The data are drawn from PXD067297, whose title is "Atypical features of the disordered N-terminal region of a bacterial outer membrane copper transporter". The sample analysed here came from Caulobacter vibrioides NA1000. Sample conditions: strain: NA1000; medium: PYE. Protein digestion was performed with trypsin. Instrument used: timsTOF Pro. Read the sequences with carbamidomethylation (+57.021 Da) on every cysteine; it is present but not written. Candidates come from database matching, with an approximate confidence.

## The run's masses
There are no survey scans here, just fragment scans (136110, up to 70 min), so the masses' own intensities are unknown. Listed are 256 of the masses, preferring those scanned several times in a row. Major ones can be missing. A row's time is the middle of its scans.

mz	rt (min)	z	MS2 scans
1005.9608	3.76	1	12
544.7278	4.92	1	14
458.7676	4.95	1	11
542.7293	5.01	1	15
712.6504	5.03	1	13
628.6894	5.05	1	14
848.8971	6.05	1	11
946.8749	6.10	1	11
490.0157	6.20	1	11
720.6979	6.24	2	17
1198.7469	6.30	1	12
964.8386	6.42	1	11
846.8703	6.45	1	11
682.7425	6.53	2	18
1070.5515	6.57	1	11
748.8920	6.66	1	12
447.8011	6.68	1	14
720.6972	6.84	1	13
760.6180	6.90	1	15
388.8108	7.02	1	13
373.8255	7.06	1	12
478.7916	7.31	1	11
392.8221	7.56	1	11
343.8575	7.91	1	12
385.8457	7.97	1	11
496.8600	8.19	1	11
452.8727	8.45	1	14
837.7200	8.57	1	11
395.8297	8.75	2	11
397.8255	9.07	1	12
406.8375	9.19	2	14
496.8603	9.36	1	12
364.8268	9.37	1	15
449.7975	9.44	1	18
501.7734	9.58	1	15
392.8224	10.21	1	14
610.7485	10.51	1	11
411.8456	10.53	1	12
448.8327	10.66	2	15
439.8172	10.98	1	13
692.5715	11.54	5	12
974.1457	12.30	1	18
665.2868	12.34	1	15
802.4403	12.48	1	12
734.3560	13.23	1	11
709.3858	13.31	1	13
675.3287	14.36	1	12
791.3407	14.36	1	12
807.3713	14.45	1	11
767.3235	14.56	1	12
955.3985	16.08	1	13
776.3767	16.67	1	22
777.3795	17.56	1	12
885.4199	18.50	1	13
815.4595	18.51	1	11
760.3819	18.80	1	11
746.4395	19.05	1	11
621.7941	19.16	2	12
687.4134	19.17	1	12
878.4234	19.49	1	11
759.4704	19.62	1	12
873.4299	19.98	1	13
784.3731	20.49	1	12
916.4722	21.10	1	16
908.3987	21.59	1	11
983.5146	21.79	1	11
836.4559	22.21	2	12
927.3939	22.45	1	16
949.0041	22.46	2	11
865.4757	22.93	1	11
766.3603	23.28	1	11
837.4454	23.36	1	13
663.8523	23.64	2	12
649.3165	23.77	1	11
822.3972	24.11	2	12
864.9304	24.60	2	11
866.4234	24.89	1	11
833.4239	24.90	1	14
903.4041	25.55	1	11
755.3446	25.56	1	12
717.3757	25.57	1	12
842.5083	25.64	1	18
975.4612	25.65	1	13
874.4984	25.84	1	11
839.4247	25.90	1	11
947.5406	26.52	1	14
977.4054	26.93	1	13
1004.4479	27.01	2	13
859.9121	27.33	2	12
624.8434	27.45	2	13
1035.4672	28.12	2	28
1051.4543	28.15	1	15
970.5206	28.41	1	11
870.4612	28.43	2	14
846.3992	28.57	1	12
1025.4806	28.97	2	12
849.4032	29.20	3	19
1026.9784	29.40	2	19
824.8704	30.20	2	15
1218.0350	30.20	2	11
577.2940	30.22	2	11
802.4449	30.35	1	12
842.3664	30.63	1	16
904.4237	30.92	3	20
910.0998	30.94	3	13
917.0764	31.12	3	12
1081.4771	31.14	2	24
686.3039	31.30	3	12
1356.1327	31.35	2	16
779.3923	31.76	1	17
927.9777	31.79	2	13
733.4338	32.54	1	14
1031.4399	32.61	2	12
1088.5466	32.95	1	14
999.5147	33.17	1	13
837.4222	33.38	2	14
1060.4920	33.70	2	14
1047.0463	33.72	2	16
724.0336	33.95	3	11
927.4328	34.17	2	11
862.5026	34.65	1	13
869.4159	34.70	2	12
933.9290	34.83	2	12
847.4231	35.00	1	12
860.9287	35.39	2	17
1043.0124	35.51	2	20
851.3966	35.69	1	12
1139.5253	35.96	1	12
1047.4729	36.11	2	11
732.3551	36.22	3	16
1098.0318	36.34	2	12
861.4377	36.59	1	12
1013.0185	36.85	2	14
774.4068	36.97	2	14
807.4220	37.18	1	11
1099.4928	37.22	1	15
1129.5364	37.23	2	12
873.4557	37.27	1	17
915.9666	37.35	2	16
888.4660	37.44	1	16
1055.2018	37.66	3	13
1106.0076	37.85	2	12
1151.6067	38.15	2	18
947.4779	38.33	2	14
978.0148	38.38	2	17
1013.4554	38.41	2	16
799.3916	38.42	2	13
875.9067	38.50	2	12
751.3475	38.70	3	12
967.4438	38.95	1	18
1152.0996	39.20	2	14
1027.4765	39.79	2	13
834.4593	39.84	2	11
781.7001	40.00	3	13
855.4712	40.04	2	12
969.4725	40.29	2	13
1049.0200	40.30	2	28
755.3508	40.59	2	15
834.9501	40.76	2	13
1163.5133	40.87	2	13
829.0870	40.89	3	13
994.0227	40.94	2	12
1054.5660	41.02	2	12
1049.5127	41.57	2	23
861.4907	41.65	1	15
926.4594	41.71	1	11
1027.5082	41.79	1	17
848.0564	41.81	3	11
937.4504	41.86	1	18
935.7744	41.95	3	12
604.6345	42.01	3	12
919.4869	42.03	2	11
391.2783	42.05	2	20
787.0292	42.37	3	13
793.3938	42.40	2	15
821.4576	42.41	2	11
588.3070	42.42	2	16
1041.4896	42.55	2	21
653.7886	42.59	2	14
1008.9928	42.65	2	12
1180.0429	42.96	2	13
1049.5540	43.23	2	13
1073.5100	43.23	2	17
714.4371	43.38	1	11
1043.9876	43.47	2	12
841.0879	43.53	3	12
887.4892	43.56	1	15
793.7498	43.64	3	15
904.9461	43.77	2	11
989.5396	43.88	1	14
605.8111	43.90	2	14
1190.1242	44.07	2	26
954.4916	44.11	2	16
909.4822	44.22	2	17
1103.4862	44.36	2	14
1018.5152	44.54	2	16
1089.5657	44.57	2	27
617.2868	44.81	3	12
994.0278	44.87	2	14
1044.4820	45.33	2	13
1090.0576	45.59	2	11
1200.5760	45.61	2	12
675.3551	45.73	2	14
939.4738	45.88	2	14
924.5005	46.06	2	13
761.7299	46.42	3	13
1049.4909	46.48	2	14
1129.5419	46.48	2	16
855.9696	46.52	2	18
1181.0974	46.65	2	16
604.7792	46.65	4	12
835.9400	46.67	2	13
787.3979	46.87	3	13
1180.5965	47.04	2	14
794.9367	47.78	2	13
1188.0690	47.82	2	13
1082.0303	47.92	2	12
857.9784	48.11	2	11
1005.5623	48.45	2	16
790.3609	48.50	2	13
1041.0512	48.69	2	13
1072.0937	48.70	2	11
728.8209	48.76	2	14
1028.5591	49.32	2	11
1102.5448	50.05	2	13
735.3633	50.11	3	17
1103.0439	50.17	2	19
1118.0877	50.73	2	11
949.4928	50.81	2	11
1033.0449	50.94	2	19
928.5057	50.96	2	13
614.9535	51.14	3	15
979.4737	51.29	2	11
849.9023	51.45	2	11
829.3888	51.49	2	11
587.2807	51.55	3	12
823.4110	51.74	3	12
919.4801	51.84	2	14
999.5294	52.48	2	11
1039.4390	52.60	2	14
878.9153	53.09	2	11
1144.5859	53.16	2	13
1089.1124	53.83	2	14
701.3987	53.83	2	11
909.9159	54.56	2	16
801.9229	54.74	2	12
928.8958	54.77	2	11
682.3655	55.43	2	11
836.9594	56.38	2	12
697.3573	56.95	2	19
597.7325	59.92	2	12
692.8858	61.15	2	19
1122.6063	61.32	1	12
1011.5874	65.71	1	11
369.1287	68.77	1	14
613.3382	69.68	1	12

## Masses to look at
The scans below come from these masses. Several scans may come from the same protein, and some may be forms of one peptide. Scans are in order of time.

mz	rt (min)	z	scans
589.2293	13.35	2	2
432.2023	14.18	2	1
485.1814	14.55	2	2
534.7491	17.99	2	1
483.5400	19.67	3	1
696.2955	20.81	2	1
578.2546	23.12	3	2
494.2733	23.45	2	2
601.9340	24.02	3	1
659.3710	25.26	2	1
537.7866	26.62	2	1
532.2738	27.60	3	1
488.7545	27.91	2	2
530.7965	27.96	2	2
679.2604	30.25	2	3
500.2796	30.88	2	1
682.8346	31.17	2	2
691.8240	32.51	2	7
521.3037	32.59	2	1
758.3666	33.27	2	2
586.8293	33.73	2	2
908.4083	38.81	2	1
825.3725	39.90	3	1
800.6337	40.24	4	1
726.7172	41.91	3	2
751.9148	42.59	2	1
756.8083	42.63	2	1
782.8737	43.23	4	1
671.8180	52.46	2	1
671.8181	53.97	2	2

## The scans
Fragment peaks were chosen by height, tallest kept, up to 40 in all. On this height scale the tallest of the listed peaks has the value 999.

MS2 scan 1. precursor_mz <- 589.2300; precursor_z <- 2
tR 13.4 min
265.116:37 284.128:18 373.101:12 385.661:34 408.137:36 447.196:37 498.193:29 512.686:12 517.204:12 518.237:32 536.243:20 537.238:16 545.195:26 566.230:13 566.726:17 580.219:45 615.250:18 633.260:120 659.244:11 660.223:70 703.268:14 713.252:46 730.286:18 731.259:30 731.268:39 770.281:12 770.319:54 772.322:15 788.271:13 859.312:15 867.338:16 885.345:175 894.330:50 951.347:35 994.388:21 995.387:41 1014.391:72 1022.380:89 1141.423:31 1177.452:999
Shortlist:
* YEDHDAYGAH (99%)
Protein: Vitamin B12 receptor (CCNA_01826, A0A0H3C7I0)
Assignments: a2 = 265.116, y7^2 = 385.661, b3 = 408.137, y4 = 447.196, a4 = 517.204, y5 = 518.237, b4 = 545.195, parent-H2O^2 = 580.219, y6-H2O = 615.250, y6 = 633.260, b5 = 660.223, a6 = 703.268, b6-H2O = 713.252, b6 = 731.259, y7 = 770.319, y8-H2O = 867.338, y8 = 885.345, b7 = 894.330, b8 = 951.347, a9 = 994.388, y9 = 1014.391, b9 = 1022.380, parent = 1177.452

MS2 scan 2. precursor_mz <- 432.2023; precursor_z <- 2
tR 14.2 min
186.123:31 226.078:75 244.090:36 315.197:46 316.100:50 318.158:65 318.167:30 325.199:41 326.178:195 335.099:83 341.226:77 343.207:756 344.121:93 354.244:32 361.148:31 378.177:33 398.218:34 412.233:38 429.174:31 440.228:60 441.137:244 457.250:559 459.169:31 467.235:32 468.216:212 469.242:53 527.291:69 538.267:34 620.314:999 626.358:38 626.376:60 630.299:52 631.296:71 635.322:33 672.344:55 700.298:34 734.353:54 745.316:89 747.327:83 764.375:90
Shortlist:
* ENYNPAR (98%)
Protein: Vitamin B12 receptor (CCNA_01826, A0A0H3C7I0)
Assignments: b2-H2O = 226.078, b2 = 244.090, y3-H2O = 325.199, y3-NH3 = 326.178, y3 = 343.207, y4-NH3 = 440.228, y4 = 457.250, y5 = 620.314, y6 = 734.353

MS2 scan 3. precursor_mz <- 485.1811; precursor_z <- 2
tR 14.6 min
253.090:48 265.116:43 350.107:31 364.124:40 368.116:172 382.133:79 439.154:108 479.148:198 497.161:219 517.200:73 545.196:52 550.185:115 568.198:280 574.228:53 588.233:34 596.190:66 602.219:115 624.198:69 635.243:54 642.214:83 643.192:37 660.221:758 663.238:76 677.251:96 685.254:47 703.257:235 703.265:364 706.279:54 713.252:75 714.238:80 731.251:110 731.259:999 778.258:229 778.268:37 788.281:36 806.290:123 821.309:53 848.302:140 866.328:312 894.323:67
Relative to scan 1, the neutral mass is about 208.10 Da lighter. Recurring here: scan 1's b4, b5, b6 and b7. Moved by the same mass: scan 1's y8 to 677.251 (y6 here), y9 to 806.290 (y7 here).
Shortlist:
* YEDHDAYG (99%)
Protein: Vitamin B12 receptor (CCNA_01826, A0A0H3C7I0)
Assignments: a2 = 265.116, internal-EDH-H2O = 364.124, internal-DHD = 368.116, internal-EDH = 382.133, internal-DHDA = 439.154, internal-EDHD = 497.161, a4 = 517.200, b4 = 545.196, b5-H2O = 642.214, b5 = 660.221, y6 = 677.251, a6 = 703.265, b6-H2O = 713.252, b6 = 731.259, y7-H2O = 788.281, y7 = 806.290, a7 = 866.328, b7 = 894.323

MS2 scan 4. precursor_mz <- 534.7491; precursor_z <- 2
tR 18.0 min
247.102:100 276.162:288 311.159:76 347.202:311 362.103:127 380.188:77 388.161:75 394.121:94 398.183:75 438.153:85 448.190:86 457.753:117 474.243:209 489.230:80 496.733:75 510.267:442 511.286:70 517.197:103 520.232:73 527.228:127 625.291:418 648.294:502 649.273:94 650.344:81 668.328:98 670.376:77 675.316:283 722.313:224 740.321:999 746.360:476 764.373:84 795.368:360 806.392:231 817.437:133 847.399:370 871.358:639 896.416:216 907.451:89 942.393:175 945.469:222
Shortlist:
* TATFGAESER (80%)
Protein: Vitamin B12 receptor (CCNA_01826, A0A0H3C7I0), if the peptide is right
Assignments: y7^2 = 398.183, y4 = 520.232, y6 = 648.294, y7 = 795.368, y8 = 896.416

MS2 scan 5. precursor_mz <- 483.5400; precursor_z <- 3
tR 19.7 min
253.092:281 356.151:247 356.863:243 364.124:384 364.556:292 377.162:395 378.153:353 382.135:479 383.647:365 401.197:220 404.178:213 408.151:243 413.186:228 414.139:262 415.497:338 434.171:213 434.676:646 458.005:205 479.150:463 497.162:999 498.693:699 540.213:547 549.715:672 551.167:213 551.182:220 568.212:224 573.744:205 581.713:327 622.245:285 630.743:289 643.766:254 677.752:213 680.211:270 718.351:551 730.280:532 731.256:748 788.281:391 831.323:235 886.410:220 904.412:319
Relative to scan 1, the neutral mass is about 271.15 Da heavier. The peaks in common include scan 1's b6. Moved by the same mass: scan 1's y4 to 718.351 (y7 here), y6 to 904.412 (y9 here).
Shortlist:
* YEDHDAYGAHTLG (55%)
Protein: Vitamin B12 receptor (CCNA_01826, A0A0H3C7I0), if the peptide is right
Assignments: b11^2 = 630.743, y7 = 718.351, b6 = 731.256, y9-H2O = 886.410, y9 = 904.412

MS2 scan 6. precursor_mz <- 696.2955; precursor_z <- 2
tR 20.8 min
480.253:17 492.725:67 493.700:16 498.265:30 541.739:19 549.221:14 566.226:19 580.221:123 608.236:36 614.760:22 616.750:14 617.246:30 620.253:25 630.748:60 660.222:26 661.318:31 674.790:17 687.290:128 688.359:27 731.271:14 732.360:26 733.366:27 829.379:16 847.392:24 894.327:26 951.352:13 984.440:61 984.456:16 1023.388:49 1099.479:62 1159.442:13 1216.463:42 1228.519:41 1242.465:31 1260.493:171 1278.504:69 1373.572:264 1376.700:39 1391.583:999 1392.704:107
Compared with scan 1, this peptide measures about 214.13 Da heavier. The peaks in common include scan 1's b5, b6, b7 and b8. Shifted by that mass, divided by the ion's charge: that scan's y4 to 661.318 (y6 here), y5 to 732.360 (y7 here), y6 to 847.392 (y8 here), y7 to 984.456 (y9 here), y7^2 to 492.725 (y9^2 here).
Shortlist:
* YEDHDAYGAHTL (99%)
Protein: Vitamin B12 receptor (CCNA_01826, A0A0H3C7I0)
Assignments: y5-H2O = 480.253, y9^2 = 492.725, y5 = 498.265, b10^2 = 580.221, y11^2 = 614.760, b11^2 = 630.748, b5 = 660.222, y6 = 661.318, parent-H2O^2 = 687.290, b6 = 731.271, y7 = 732.360, y8-H2O = 829.379, y8 = 847.392, b7 = 894.327, b8 = 951.352, y9 = 984.456, y10 = 1099.479, b10 = 1159.442, y11 = 1228.519, b11-H2O = 1242.465, b11 = 1260.493, parent = 1391.583

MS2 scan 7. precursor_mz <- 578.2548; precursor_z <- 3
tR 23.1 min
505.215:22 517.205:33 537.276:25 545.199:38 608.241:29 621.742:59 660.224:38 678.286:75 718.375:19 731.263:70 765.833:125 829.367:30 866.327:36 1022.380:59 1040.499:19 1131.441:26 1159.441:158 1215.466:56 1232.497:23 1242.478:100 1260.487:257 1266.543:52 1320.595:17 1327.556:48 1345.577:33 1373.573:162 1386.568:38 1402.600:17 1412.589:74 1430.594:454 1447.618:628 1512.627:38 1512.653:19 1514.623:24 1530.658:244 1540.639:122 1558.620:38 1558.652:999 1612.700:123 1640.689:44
Against scan 6, the neutral mass is about 341.17 Da heavier. The peaks in common include that scan's b5, b6, b10 and b11.
Shortlist:
* YEDHDAYGAHTLGQVG (99%)
Protein: Vitamin B12 receptor (CCNA_01826, A0A0H3C7I0)
Assignments: a4 = 517.205, y11^2 = 537.276, b4 = 545.199, b11-H2O^2 = 621.742, b5 = 660.224, b12-H2O^2 = 678.286, b6 = 731.263, b15^2 = 829.367, b9 = 1022.380, a10 = 1131.441, b10 = 1159.441, a11 = 1232.497, b11-H2O = 1242.478, b11 = 1260.487, a12 = 1345.577, b12 = 1373.573, a13 = 1402.600, b13-H2O = 1412.589, b13 = 1430.594, a14 = 1530.658, b14-H2O = 1540.639, b14 = 1558.652, b15-NH3 = 1640.689

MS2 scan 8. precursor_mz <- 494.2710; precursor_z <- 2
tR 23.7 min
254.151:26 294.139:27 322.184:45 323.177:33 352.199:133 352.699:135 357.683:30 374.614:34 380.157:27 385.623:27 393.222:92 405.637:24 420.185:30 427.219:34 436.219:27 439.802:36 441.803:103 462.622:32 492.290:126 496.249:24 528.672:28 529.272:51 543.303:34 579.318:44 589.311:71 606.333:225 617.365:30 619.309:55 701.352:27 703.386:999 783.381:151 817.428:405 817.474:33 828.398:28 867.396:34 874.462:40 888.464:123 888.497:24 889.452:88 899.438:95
Shortlist:
* VANPNVAFR (99%)
Protein: Vitamin B12 receptor (CCNA_01826, A0A0H3C7I0)
Assignments: y2 = 322.184, y6^2 = 352.199, y3 = 393.222, y8-NH3^2 = 436.219, y4 = 492.290, b5 = 496.249, internal-PNVAF = 529.272, y5-NH3 = 589.311, y5 = 606.333, y6 = 703.386, y7 = 817.428, y8 = 888.464

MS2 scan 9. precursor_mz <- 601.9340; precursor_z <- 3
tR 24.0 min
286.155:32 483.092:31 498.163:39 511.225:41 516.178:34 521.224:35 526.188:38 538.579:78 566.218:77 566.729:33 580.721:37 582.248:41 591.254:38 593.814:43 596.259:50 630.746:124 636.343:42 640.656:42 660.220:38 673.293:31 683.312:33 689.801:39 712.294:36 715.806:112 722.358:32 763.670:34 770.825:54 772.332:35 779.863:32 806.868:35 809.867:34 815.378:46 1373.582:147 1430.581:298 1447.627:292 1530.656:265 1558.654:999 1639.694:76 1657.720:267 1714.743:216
Shortlist: no peptide assigned

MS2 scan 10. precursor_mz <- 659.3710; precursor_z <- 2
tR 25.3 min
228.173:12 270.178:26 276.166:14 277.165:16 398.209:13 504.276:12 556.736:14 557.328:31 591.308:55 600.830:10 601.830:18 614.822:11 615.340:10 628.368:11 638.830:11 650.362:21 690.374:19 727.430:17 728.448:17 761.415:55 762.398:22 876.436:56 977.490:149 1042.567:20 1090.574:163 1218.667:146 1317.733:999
Shortlist:
* VKLTDAVSVETR (99%)
Protein: Vitamin B12 receptor (CCNA_01826, A0A0H3C7I0)
Assignments: b2 = 228.173, y2 = 276.166, y4 = 504.276, b5 = 557.328, y5 = 591.308, y11-H2O^2 = 600.830, b6 = 628.368, parent-H2O^2 = 650.362, y6 = 690.374, b7 = 727.430, y7 = 761.415, y8 = 876.436, y9 = 977.490, b10 = 1042.567, y10 = 1090.574, y11 = 1218.667, parent = 1317.733

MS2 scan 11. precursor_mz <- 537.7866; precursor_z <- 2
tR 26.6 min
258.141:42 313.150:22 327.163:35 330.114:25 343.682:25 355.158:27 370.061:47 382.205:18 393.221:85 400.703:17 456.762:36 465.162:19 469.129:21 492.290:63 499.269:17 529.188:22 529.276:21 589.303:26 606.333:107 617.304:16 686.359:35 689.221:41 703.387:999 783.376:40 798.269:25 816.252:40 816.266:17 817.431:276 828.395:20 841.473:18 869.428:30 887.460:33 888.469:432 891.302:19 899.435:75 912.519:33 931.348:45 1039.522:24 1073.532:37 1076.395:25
Compared with scan 8, the neutral mass is about 87.03 Da heavier. Shared peaks include scan 8's y3, y4, y5, y6, y7 and y8.
Shortlist:
* SVANPNVAFR (99%)
Protein: Vitamin B12 receptor (CCNA_01826, A0A0H3C7I0)
Assignments: b3 = 258.141, y6-NH3^2 = 343.682, b4-NH3 = 355.158, internal-VANP = 382.205, y3 = 393.221, y7-NH3^2 = 400.703, y4 = 492.290, parent-NH3^2 = 529.276, y5-NH3 = 589.303, y5 = 606.333, y6-NH3 = 686.359, y6 = 703.387, y7 = 817.431, y8 = 888.469

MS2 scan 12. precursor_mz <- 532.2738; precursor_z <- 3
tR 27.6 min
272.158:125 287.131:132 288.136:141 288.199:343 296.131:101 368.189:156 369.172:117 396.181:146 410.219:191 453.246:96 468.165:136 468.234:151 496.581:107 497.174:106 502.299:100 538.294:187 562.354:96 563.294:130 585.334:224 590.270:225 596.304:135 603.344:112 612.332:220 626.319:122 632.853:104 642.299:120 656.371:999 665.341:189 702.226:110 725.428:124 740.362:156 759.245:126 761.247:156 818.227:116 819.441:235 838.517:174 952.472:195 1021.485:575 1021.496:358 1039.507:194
Shortlist:
* ANTVAVSDYATVDLR (90%)
Protein: Vitamin B12 receptor (CCNA_01826, A0A0H3C7I0)
Assignments: internal-TVA = 272.158, b3 = 287.131, y2 = 288.199, b4-H2O = 368.189, b4-NH3 = 369.172, y7-H2O^2 = 410.219, y8-NH3^2 = 468.234, y4 = 502.299, b6-H2O = 538.294, y5-H2O = 585.334, y11-H2O^2 = 596.304, y5 = 603.344, b7-NH3 = 626.319, y6-H2O = 656.371, b8-H2O = 740.362, y7-H2O = 819.441, y8 = 952.472, y9-H2O = 1021.496, y9 = 1039.507

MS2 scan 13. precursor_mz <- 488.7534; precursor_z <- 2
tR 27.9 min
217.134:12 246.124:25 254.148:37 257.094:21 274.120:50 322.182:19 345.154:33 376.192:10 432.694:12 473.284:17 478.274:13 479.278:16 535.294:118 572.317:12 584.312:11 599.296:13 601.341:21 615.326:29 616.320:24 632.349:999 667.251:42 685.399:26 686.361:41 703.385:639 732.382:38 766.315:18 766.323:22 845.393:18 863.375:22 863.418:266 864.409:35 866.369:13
Shortlist:
* ICAPGGVFR (50%)
* LCAPGGVFR (50%)
Protein: Vitamin B12 receptor (CCNA_01826, A0A0H3C7I0)
Assignments (best match): a2 = 246.124, b2 = 274.120, y2 = 322.182, b3 = 345.154, y4 = 478.274, y5 = 535.294, y6-NH3 = 615.326, y6 = 632.349, y7-NH3 = 686.361, y7 = 703.385, y8 = 863.418

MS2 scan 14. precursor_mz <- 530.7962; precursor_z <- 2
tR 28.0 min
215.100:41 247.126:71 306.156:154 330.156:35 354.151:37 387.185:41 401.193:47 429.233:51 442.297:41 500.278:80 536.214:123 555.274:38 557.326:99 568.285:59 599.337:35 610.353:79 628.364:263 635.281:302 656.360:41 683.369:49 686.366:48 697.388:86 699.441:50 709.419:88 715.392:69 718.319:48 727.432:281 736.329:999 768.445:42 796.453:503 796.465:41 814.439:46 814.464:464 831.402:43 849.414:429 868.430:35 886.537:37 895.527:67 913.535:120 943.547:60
Compared with scan 10, this peptide measures about 257.15 Da lighter. Recurring here: scan 10's b5, b6 and b7. Moved by the same mass: that scan's y4 to 247.126 (y2 here).
Shortlist:
* VKLTDAVSVE (99%)
Protein: Vitamin B12 receptor (CCNA_01826, A0A0H3C7I0)
Assignments: y2 = 247.126, internal-TDAV = 387.185, b4 = 442.297, b5 = 557.326, b6-H2O = 610.353, b6 = 628.364, a7 = 699.441, b7-H2O = 709.419, b7 = 727.432, b8-H2O = 796.453, b8 = 814.464, b9-H2O = 895.527, b9 = 913.535

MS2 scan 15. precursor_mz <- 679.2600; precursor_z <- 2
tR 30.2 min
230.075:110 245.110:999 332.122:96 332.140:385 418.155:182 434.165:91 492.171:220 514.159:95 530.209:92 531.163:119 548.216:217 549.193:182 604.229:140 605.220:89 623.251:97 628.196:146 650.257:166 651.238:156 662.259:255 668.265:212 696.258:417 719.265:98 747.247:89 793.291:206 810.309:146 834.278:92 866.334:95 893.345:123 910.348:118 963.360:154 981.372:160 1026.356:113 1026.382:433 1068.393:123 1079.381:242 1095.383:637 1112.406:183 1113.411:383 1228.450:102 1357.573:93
Shortlist:
* NDFDGFNTDSPE (99%)
Protein: Vitamin B12 receptor (CCNA_01826, A0A0H3C7I0)
Assignments: b2 = 230.075, y2 = 245.110, y3 = 332.140, internal-NTDS = 418.155, internal-DGFN = 434.165, b4 = 492.171, y5-H2O = 530.209, y5 = 548.216, b5 = 549.193, y6 = 662.259, a6 = 668.265, b6 = 696.258, b7-NH3 = 793.291, b7 = 810.309, y8 = 866.334, b8-H2O = 893.345, y9-H2O = 963.360, y9 = 981.372, b9 = 1026.382, b10-H2O = 1095.383, b10 = 1113.411

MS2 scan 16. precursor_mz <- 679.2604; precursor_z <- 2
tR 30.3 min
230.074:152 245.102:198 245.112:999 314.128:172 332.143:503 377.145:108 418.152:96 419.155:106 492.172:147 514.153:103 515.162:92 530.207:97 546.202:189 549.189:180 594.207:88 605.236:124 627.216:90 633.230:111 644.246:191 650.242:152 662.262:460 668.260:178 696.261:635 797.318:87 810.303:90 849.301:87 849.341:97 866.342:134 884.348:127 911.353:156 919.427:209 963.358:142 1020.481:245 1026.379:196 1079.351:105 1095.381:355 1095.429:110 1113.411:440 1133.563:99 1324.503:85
The same precursor as scan 15 and at about the same time. Shared peaks include that scan's b6, b7, b9, b10, y2, y3, y6 and y8.
Shortlist:
* NDFDGFNTDSPE (99%)
Protein: Vitamin B12 receptor (CCNA_01826, A0A0H3C7I0)
Assignments: b2 = 230.074, y2 = 245.112, y3-H2O = 314.128, y3 = 332.143, b3 = 377.145, b4 = 492.172, y5-H2O = 530.207, b5 = 549.189, y6-H2O = 644.246, y6 = 662.262, b6 = 696.261, b7 = 810.303, y8 = 866.342, b8 = 911.353, y9-H2O = 963.358, b9 = 1026.379, b10 = 1113.411

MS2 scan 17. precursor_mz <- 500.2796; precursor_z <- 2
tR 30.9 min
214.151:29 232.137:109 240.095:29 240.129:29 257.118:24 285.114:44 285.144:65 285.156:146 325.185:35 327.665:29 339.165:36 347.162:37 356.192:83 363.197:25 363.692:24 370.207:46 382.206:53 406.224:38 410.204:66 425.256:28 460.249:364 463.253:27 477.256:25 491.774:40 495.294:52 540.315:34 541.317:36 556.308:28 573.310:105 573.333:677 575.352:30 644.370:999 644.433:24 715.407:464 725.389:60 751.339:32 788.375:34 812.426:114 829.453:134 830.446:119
Shortlist:
* GLNAALLDGR (99%)
Protein: Vitamin B12 receptor (CCNA_01826, A0A0H3C7I0)
Assignments: y2 = 232.137, b3 = 285.156, b4-NH3 = 339.165, y3 = 347.162, b4 = 356.192, internal-LNAA = 370.207, y8-H2O^2 = 406.224, b5-NH3 = 410.204, y4 = 460.249, y9-NH3^2 = 463.253, parent-NH3^2 = 491.774, b6 = 540.315, y5-NH3 = 556.308, y5 = 573.333, y6 = 644.370, y7 = 715.407, y8-NH3 = 812.426, y8 = 829.453

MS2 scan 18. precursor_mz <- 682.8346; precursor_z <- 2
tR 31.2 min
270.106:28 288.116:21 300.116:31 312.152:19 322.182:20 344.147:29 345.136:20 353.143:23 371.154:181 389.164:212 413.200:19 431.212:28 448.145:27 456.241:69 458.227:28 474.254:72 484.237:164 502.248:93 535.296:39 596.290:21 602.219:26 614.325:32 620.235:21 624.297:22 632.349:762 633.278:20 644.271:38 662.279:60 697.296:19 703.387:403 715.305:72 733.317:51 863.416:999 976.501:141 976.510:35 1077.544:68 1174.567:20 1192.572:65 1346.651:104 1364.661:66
Shortlist:
* ATDTICAPGGVFR (99%)
Protein: Vitamin B12 receptor (CCNA_01826, A0A0H3C7I0)
Assignments: b3-H2O = 270.106, b3 = 288.116, y2 = 322.182, b4-H2O = 371.154, b4 = 389.164, internal-TDTI = 431.212, a5 = 474.254, b5-H2O = 484.237, b5 = 502.248, y5 = 535.296, y6 = 632.349, b6-H2O = 644.271, b6 = 662.279, y7 = 703.387, b7-H2O = 715.305, b7 = 733.317, y8 = 863.416, y9 = 976.501, y10 = 1077.544, y11-H2O = 1174.567, y11 = 1192.572, parent = 1364.661

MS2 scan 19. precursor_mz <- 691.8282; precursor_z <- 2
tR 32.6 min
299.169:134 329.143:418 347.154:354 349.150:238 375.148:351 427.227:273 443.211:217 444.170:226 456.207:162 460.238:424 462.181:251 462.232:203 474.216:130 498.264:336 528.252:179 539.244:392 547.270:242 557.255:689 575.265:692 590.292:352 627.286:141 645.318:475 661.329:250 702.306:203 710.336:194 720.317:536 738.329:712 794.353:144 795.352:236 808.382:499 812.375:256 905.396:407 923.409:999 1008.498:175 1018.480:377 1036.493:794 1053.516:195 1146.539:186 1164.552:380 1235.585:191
Shortlist:
* TSADSLYGQLQAE (99%)
Protein: Vitamin B12 receptor (CCNA_01826, A0A0H3C7I0)
Assignments: internal-GQL = 299.169, y3-H2O = 329.143, y3 = 347.154, internal-YGQ = 349.150, b4 = 375.148, internal-GQLQ = 427.227, y4-NH3 = 443.211, b5-H2O = 444.170, y4 = 460.238, b5 = 462.181, internal-LYGQ = 462.232, a6 = 547.270, b6-H2O = 557.255, b6 = 575.265, y6 = 645.318, a7 = 710.336, b7-H2O = 720.317, b7 = 738.329, b8 = 795.352, y7 = 808.382, b9-H2O = 905.396, b9 = 923.409, y9 = 1008.498, b10-H2O = 1018.480, b10 = 1036.493, b11-H2O = 1146.539, b11 = 1164.552, b12 = 1235.585

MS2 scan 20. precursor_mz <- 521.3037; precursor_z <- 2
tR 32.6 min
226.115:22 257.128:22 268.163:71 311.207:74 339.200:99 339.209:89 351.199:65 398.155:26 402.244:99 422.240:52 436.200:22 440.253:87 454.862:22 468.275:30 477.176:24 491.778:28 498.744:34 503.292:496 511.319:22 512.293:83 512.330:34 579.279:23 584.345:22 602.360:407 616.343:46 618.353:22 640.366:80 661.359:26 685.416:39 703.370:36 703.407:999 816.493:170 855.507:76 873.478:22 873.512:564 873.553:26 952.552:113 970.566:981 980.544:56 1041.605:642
Shortlist:
* APGLTVTGGLR (99%)
Protein: Vitamin B12 receptor (CCNA_01826, A0A0H3C7I0)
Assignments: b3 = 226.115, internal-PGL = 268.163, a4 = 311.207, b4 = 339.200, y4 = 402.244, b5-H2O = 422.240, b5 = 440.253, y5 = 503.292, parent-H2O^2 = 512.293, y6-H2O = 584.345, y6 = 602.360, b7 = 640.366, y7 = 703.407, y8 = 816.493, y9-H2O = 855.507, y9 = 873.512, y10-H2O = 952.552, y10 = 970.566, parent = 1041.605

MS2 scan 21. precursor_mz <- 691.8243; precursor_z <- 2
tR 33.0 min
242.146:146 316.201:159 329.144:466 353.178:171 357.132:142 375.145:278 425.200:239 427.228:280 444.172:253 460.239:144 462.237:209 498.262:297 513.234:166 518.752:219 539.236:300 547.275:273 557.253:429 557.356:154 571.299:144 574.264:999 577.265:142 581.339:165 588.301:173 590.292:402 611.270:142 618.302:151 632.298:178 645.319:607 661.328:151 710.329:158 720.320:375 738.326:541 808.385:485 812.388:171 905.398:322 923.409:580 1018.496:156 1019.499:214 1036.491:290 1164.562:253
Same precursor as scan 19 and at about the same time. The peaks in common include that scan's b4, b7, b9, b10, b11, y4, y6 and y7.
Shortlist:
* TSADSLYGQLQAE (99%)
Protein: Vitamin B12 receptor (CCNA_01826, A0A0H3C7I0)
Assignments: y3-H2O = 329.144, b4 = 375.145, internal-GQLQ = 427.228, b5-H2O = 444.172, y4 = 460.239, internal-LYGQ = 462.237, b6-H2O = 557.253, y5 = 588.301, y6 = 645.319, b7-H2O = 720.320, b7 = 738.326, y7 = 808.385, b9-H2O = 905.398, b9 = 923.409, b10-H2O = 1018.496, b10 = 1036.491, b11 = 1164.562

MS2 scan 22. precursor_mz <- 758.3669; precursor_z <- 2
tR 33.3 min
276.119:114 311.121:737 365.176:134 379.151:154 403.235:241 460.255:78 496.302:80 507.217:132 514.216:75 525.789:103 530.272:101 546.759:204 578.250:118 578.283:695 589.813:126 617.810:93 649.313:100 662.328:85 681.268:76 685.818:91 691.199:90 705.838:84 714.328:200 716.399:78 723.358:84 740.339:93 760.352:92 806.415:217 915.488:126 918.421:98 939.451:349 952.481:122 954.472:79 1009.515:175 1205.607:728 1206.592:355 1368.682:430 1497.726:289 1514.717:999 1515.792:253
Shortlist:
* AGYSQGFRAPGLYE (99%)
Protein: Vitamin B12 receptor (CCNA_01826, A0A0H3C7I0)
Assignments: y2 = 311.121, b5 = 507.217, b11^2 = 546.759, y5 = 578.283, y6 = 649.313, y12-NH3^2 = 685.818, y13-NH3^2 = 714.328, y8 = 952.481, y9 = 1009.515, b12 = 1205.607, y11-H2O = 1206.592, b13 = 1368.682

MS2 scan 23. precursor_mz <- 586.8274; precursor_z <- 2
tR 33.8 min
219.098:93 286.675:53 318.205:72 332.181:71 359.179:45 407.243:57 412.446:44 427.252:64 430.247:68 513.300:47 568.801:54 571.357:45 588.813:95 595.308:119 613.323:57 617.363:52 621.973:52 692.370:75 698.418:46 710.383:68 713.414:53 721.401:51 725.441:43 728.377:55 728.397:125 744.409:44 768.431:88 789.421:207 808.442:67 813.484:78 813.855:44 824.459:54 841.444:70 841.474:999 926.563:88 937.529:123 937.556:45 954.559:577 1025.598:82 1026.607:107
Shortlist:
* TKAQGLELIAE (99%)
Protein: Vitamin B12 receptor (CCNA_01826, A0A0H3C7I0)
Assignments: y2 = 219.098, y3 = 332.181, y4-H2O = 427.252, b10^2 = 513.300, b7-H2O = 710.383, b7 = 728.397, y7 = 744.409, a8 = 813.484, b8-NH3 = 824.459, b8 = 841.474, a9 = 926.563, b9-NH3 = 937.529, b9 = 954.559, b10 = 1025.598

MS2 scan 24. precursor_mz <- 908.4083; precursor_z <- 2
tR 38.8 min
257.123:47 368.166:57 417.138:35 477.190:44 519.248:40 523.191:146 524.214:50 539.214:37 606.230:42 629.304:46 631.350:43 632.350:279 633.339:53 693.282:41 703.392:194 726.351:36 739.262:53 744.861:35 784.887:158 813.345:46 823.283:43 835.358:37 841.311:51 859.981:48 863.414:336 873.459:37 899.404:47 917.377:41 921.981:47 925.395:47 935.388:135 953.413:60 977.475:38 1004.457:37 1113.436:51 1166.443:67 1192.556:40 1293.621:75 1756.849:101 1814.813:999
Against scan 18, the neutral mass is about 451.15 Da heavier. Shared peaks include scan 18's y6, y7, y8 and y11. Shifted by that mass: scan 18's b3 to 739.262 (b7 here), b5 to 953.413 (b9 here), b6 to 1113.436 (b10 here).
Shortlist:
* CSFGATDTICAPGGVFR (90%)
Protein: Vitamin B12 receptor (CCNA_01826, A0A0H3C7I0)
Assignments: b5 = 523.191, b6-H2O = 606.230, y6 = 632.350, y7 = 703.392, b7 = 739.262, y15^2 = 784.887, y8 = 863.414, parent-H2O^2 = 899.404, b9-H2O = 935.388, b9 = 953.413, b10 = 1113.436, b11-H2O = 1166.443, y11 = 1192.556, y12 = 1293.621

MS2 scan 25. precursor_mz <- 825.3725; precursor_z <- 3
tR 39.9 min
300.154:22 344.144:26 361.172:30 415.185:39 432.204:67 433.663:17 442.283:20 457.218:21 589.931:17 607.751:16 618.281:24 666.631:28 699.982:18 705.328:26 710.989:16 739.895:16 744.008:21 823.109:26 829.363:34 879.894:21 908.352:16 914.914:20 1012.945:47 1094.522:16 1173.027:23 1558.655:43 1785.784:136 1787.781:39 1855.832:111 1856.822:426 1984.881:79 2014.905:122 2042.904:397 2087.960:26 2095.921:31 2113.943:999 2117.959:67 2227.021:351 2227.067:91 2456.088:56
Shortlist:
* YEDHDAYGAHTLGQVGAAWALND (90%)
Protein: Vitamin B12 receptor (CCNA_01826, A0A0H3C7I0)
Assignments: y3-NH3 = 344.144, y3 = 361.172, y4-NH3 = 415.185, y4 = 432.204, b15^2 = 829.363, b19-H2O^2 = 1012.945, b14 = 1558.655, b17 = 1785.784, b18 = 1856.822, a19 = 2014.905, b19 = 2042.904, b20-H2O = 2095.921, b20 = 2113.943, b21 = 2227.021

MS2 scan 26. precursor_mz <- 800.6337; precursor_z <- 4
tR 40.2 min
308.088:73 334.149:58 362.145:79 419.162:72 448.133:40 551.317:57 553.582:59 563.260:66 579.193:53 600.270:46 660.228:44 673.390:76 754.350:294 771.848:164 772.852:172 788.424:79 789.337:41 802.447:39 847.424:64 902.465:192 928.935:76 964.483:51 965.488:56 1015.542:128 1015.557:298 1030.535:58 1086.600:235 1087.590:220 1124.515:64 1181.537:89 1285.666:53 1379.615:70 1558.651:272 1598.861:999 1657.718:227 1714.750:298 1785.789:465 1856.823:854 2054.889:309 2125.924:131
Against scan 25, this peptide measures about 725.41 Da heavier. The peaks in common include that scan's b14, b17 and b18. Shifted by that mass: scan 25's y3 to 1086.600 (y10 here).
Shortlist:
* YEDHDAYGAHTLGQVGAAWALNDNATVLRA (60%)
Protein: Vitamin B12 receptor (CCNA_01826, A0A0H3C7I0), if the peptide is right
Assignments: b5 = 660.228, y25^3 = 847.424, y10 = 1086.600, b14 = 1558.651, b15 = 1657.718, b16 = 1714.750, b17 = 1785.789, b18 = 1856.823

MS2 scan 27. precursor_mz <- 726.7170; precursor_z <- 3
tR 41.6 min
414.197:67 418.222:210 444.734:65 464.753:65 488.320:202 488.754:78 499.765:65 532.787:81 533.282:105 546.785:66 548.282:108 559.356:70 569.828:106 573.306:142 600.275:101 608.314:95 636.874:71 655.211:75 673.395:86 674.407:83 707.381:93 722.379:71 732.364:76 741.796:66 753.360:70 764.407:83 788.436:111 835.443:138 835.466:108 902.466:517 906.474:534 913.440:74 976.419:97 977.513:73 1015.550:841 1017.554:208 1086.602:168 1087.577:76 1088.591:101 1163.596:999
Shortlist:
* AHTLGQVGAAWALNDNATVLR (99%)
Protein: Vitamin B12 receptor (CCNA_01826, A0A0H3C7I0)
Assignments: internal-ALND = 414.197, b9^2 = 418.222, b10-H2O^2 = 444.734, y4 = 488.320, y9-NH3^2 = 499.765, b11^2 = 546.785, y5 = 559.356, b12-H2O^2 = 573.306, b6 = 608.314, y6 = 673.395, b7 = 707.381, b8 = 764.407, y7 = 788.436, b9 = 835.443, y8 = 902.466, b10 = 906.474, y9 = 1015.550, y10 = 1086.602, b12 = 1163.596

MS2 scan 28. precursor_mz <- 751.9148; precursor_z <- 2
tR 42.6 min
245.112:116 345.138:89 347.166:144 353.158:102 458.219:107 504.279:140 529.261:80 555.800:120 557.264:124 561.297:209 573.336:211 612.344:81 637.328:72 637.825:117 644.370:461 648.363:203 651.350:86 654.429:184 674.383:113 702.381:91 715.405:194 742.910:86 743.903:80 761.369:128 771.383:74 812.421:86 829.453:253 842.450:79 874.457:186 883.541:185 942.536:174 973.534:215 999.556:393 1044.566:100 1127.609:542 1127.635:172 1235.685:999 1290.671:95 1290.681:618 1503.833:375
Against scan 17, this peptide measures about 503.27 Da heavier. Shared peaks include that scan's y3, y5, y6, y7 and y8.
Shortlist:
* VIYQGLNAALLDGR (99%)
Protein: Vitamin B12 receptor (CCNA_01826, A0A0H3C7I0)
Assignments: y3 = 347.166, b4 = 504.279, y11-NH3^2 = 555.800, b5 = 561.297, y5 = 573.336, y12-NH3^2 = 637.328, y6 = 644.370, b6 = 674.383, y13^2 = 702.381, y7 = 715.405, parent-H2O^2 = 742.910, y8-NH3 = 812.421, y8 = 829.453, b8-NH3 = 842.450, y9 = 942.536, y10 = 999.556, y11 = 1127.609, y12 = 1290.681

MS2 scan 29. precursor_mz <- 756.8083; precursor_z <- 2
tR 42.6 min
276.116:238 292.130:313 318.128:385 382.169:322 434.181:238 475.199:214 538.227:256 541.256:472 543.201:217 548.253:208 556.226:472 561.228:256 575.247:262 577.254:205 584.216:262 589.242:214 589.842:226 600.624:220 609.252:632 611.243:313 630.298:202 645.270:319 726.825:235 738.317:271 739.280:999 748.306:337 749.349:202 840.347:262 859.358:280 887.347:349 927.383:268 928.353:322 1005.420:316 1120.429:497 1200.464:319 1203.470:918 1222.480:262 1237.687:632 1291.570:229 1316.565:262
Shortlist:
* FFSCSFGATDTIC (80%)
Protein: Vitamin B12 receptor (CCNA_01826, A0A0H3C7I0), if the peptide is right
Assignments: y2 = 292.130, internal-TDT = 318.128, b3 = 382.169, y5 = 609.252, b9 = 1005.420, b10 = 1120.429, y11-H2O = 1200.464, b11-H2O = 1203.470, b12-H2O = 1316.565

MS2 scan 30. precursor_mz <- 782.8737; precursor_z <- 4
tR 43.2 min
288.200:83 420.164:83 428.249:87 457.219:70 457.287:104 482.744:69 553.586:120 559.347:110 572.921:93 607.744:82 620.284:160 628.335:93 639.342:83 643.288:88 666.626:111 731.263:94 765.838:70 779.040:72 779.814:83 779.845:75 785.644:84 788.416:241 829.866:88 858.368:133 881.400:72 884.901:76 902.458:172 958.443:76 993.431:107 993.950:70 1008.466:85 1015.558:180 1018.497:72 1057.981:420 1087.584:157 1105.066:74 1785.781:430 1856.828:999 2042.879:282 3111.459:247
Compared with scan 25, this peptide measures about 654.37 Da heavier. The peaks in common include that scan's b17, b18 and b19. Moved by the same mass: scan 25's y3 to 1015.558 (y9 here).
Shortlist:
* YEDHDAYGAHTLGQVGAAWALNDNATVLR (90%)
Protein: Vitamin B12 receptor (CCNA_01826, A0A0H3C7I0)
Assignments: y2 = 288.200, y5 = 559.347, y11-NH3^2 = 628.335, b6 = 731.263, b14^2 = 779.845, y7 = 788.416, y8 = 902.458, y9 = 1015.558, b17 = 1785.781, b18 = 1856.828, b19 = 2042.879

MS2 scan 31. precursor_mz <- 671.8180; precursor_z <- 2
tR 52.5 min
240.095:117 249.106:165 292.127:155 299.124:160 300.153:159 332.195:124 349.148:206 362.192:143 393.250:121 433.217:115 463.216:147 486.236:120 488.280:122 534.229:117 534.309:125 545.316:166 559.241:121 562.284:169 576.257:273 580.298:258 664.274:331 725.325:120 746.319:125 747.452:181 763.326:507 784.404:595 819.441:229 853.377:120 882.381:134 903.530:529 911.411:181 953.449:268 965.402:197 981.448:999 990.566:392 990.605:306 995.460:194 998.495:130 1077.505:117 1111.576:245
Shortlist:
* WEYQGVFAITE (75%)
Protein: Vitamin B12 receptor (CCNA_01826, A0A0H3C7I0), if the peptide is right
Assignments: y2 = 249.106, internal-FAI = 332.195, internal-YQG = 349.148, y3 = 362.192, y5-H2O = 562.284, y5 = 580.298, b5 = 664.274, b6-NH3 = 746.319, a8 = 953.449, b8 = 981.448, b9-NH3 = 1077.505

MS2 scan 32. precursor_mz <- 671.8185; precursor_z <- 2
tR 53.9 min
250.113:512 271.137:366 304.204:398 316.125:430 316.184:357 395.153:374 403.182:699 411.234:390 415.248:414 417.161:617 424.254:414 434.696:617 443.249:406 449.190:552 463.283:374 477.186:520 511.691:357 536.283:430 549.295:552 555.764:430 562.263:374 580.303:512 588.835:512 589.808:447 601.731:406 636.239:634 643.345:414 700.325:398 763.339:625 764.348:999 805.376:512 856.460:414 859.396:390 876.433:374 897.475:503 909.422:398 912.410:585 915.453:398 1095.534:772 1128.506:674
Shortlist:
* WEYQGVFAITE (40%)
Protein: Vitamin B12 receptor (CCNA_01826, A0A0H3C7I0), if the peptide is right
Assignments: b2 = 316.125, y5 = 580.303, b6 = 763.339

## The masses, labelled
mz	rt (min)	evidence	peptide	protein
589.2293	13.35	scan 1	YEDHDAYGAH	Vitamin B12 receptor (A0A0H3C7I0)
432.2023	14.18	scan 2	ENYNPAR	Vitamin B12 receptor (A0A0H3C7I0)
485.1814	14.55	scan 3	YEDHDAYG	Vitamin B12 receptor (A0A0H3C7I0)
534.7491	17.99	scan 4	TATFGAESER (uncertain)	Vitamin B12 receptor (A0A0H3C7I0), if the peptide is right
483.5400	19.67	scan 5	YEDHDAYGAHTLG (uncertain)	Vitamin B12 receptor (A0A0H3C7I0), if the peptide is right
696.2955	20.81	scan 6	YEDHDAYGAHTL	Vitamin B12 receptor (A0A0H3C7I0)
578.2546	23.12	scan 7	YEDHDAYGAHTLGQVG	Vitamin B12 receptor (A0A0H3C7I0)
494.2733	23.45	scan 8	VANPNVAFR	Vitamin B12 receptor (A0A0H3C7I0)
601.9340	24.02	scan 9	unlabelled	-
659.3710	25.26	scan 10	VKLTDAVSVETR	Vitamin B12 receptor (A0A0H3C7I0)
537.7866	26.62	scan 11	SVANPNVAFR	Vitamin B12 receptor (A0A0H3C7I0)
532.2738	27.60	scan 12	ANTVAVSDYATVDLR	Vitamin B12 receptor (A0A0H3C7I0)
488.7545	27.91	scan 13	ICAPGGVFR (I or L uncertain)	Vitamin B12 receptor (A0A0H3C7I0)
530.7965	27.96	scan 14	VKLTDAVSVE	Vitamin B12 receptor (A0A0H3C7I0)
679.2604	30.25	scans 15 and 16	NDFDGFNTDSPE	Vitamin B12 receptor (A0A0H3C7I0)
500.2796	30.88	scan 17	GLNAALLDGR	Vitamin B12 receptor (A0A0H3C7I0)
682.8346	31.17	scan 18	ATDTICAPGGVFR	Vitamin B12 receptor (A0A0H3C7I0)
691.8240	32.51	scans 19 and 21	TSADSLYGQLQAE	Vitamin B12 receptor (A0A0H3C7I0)
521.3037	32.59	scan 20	APGLTVTGGLR	Vitamin B12 receptor (A0A0H3C7I0)
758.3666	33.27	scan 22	AGYSQGFRAPGLYE	Vitamin B12 receptor (A0A0H3C7I0)
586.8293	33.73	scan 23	TKAQGLELIAE	Vitamin B12 receptor (A0A0H3C7I0)
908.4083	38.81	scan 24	CSFGATDTICAPGGVFR	Vitamin B12 receptor (A0A0H3C7I0)
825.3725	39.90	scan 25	YEDHDAYGAHTLGQVGAAWALND	Vitamin B12 receptor (A0A0H3C7I0)
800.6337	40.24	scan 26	YEDHDAYGAHTLGQVGAAWALNDNATVLRA (uncertain)	Vitamin B12 receptor (A0A0H3C7I0), if the peptide is right
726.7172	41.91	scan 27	AHTLGQVGAAWALNDNATVLR	Vitamin B12 receptor (A0A0H3C7I0)
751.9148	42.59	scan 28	VIYQGLNAALLDGR	Vitamin B12 receptor (A0A0H3C7I0)
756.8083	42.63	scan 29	FFSCSFGATDTIC (uncertain)	Vitamin B12 receptor (A0A0H3C7I0), if the peptide is right
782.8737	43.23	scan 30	YEDHDAYGAHTLGQVGAAWALNDNATVLR	Vitamin B12 receptor (A0A0H3C7I0)
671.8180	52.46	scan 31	WEYQGVFAITE (uncertain)	Vitamin B12 receptor (A0A0H3C7I0), if the peptide is right
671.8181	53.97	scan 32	WEYQGVFAITE (only a guess)	Vitamin B12 receptor (A0A0H3C7I0), if the peptide is right

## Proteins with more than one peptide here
- Scans 1, 2, 3, 6, 7, 8, 10, 11, 12, 13, 14, 15, 16, 17, 18, 19, 20, 21, 22, 23, 24, 25, 27, 28 and 30: 23 peptides of Vitamin B12 receptor (CCNA_01826, A0A0H3C7I0). These scans cover residues 239-250, 258-269, 277-290, 305-311, 358-367, 371-383, 385-438, 489-505, 515-525 and 592-606 of its 650 residues. Scans 4, 5, 26, 29, 31 and 32 may belong here too.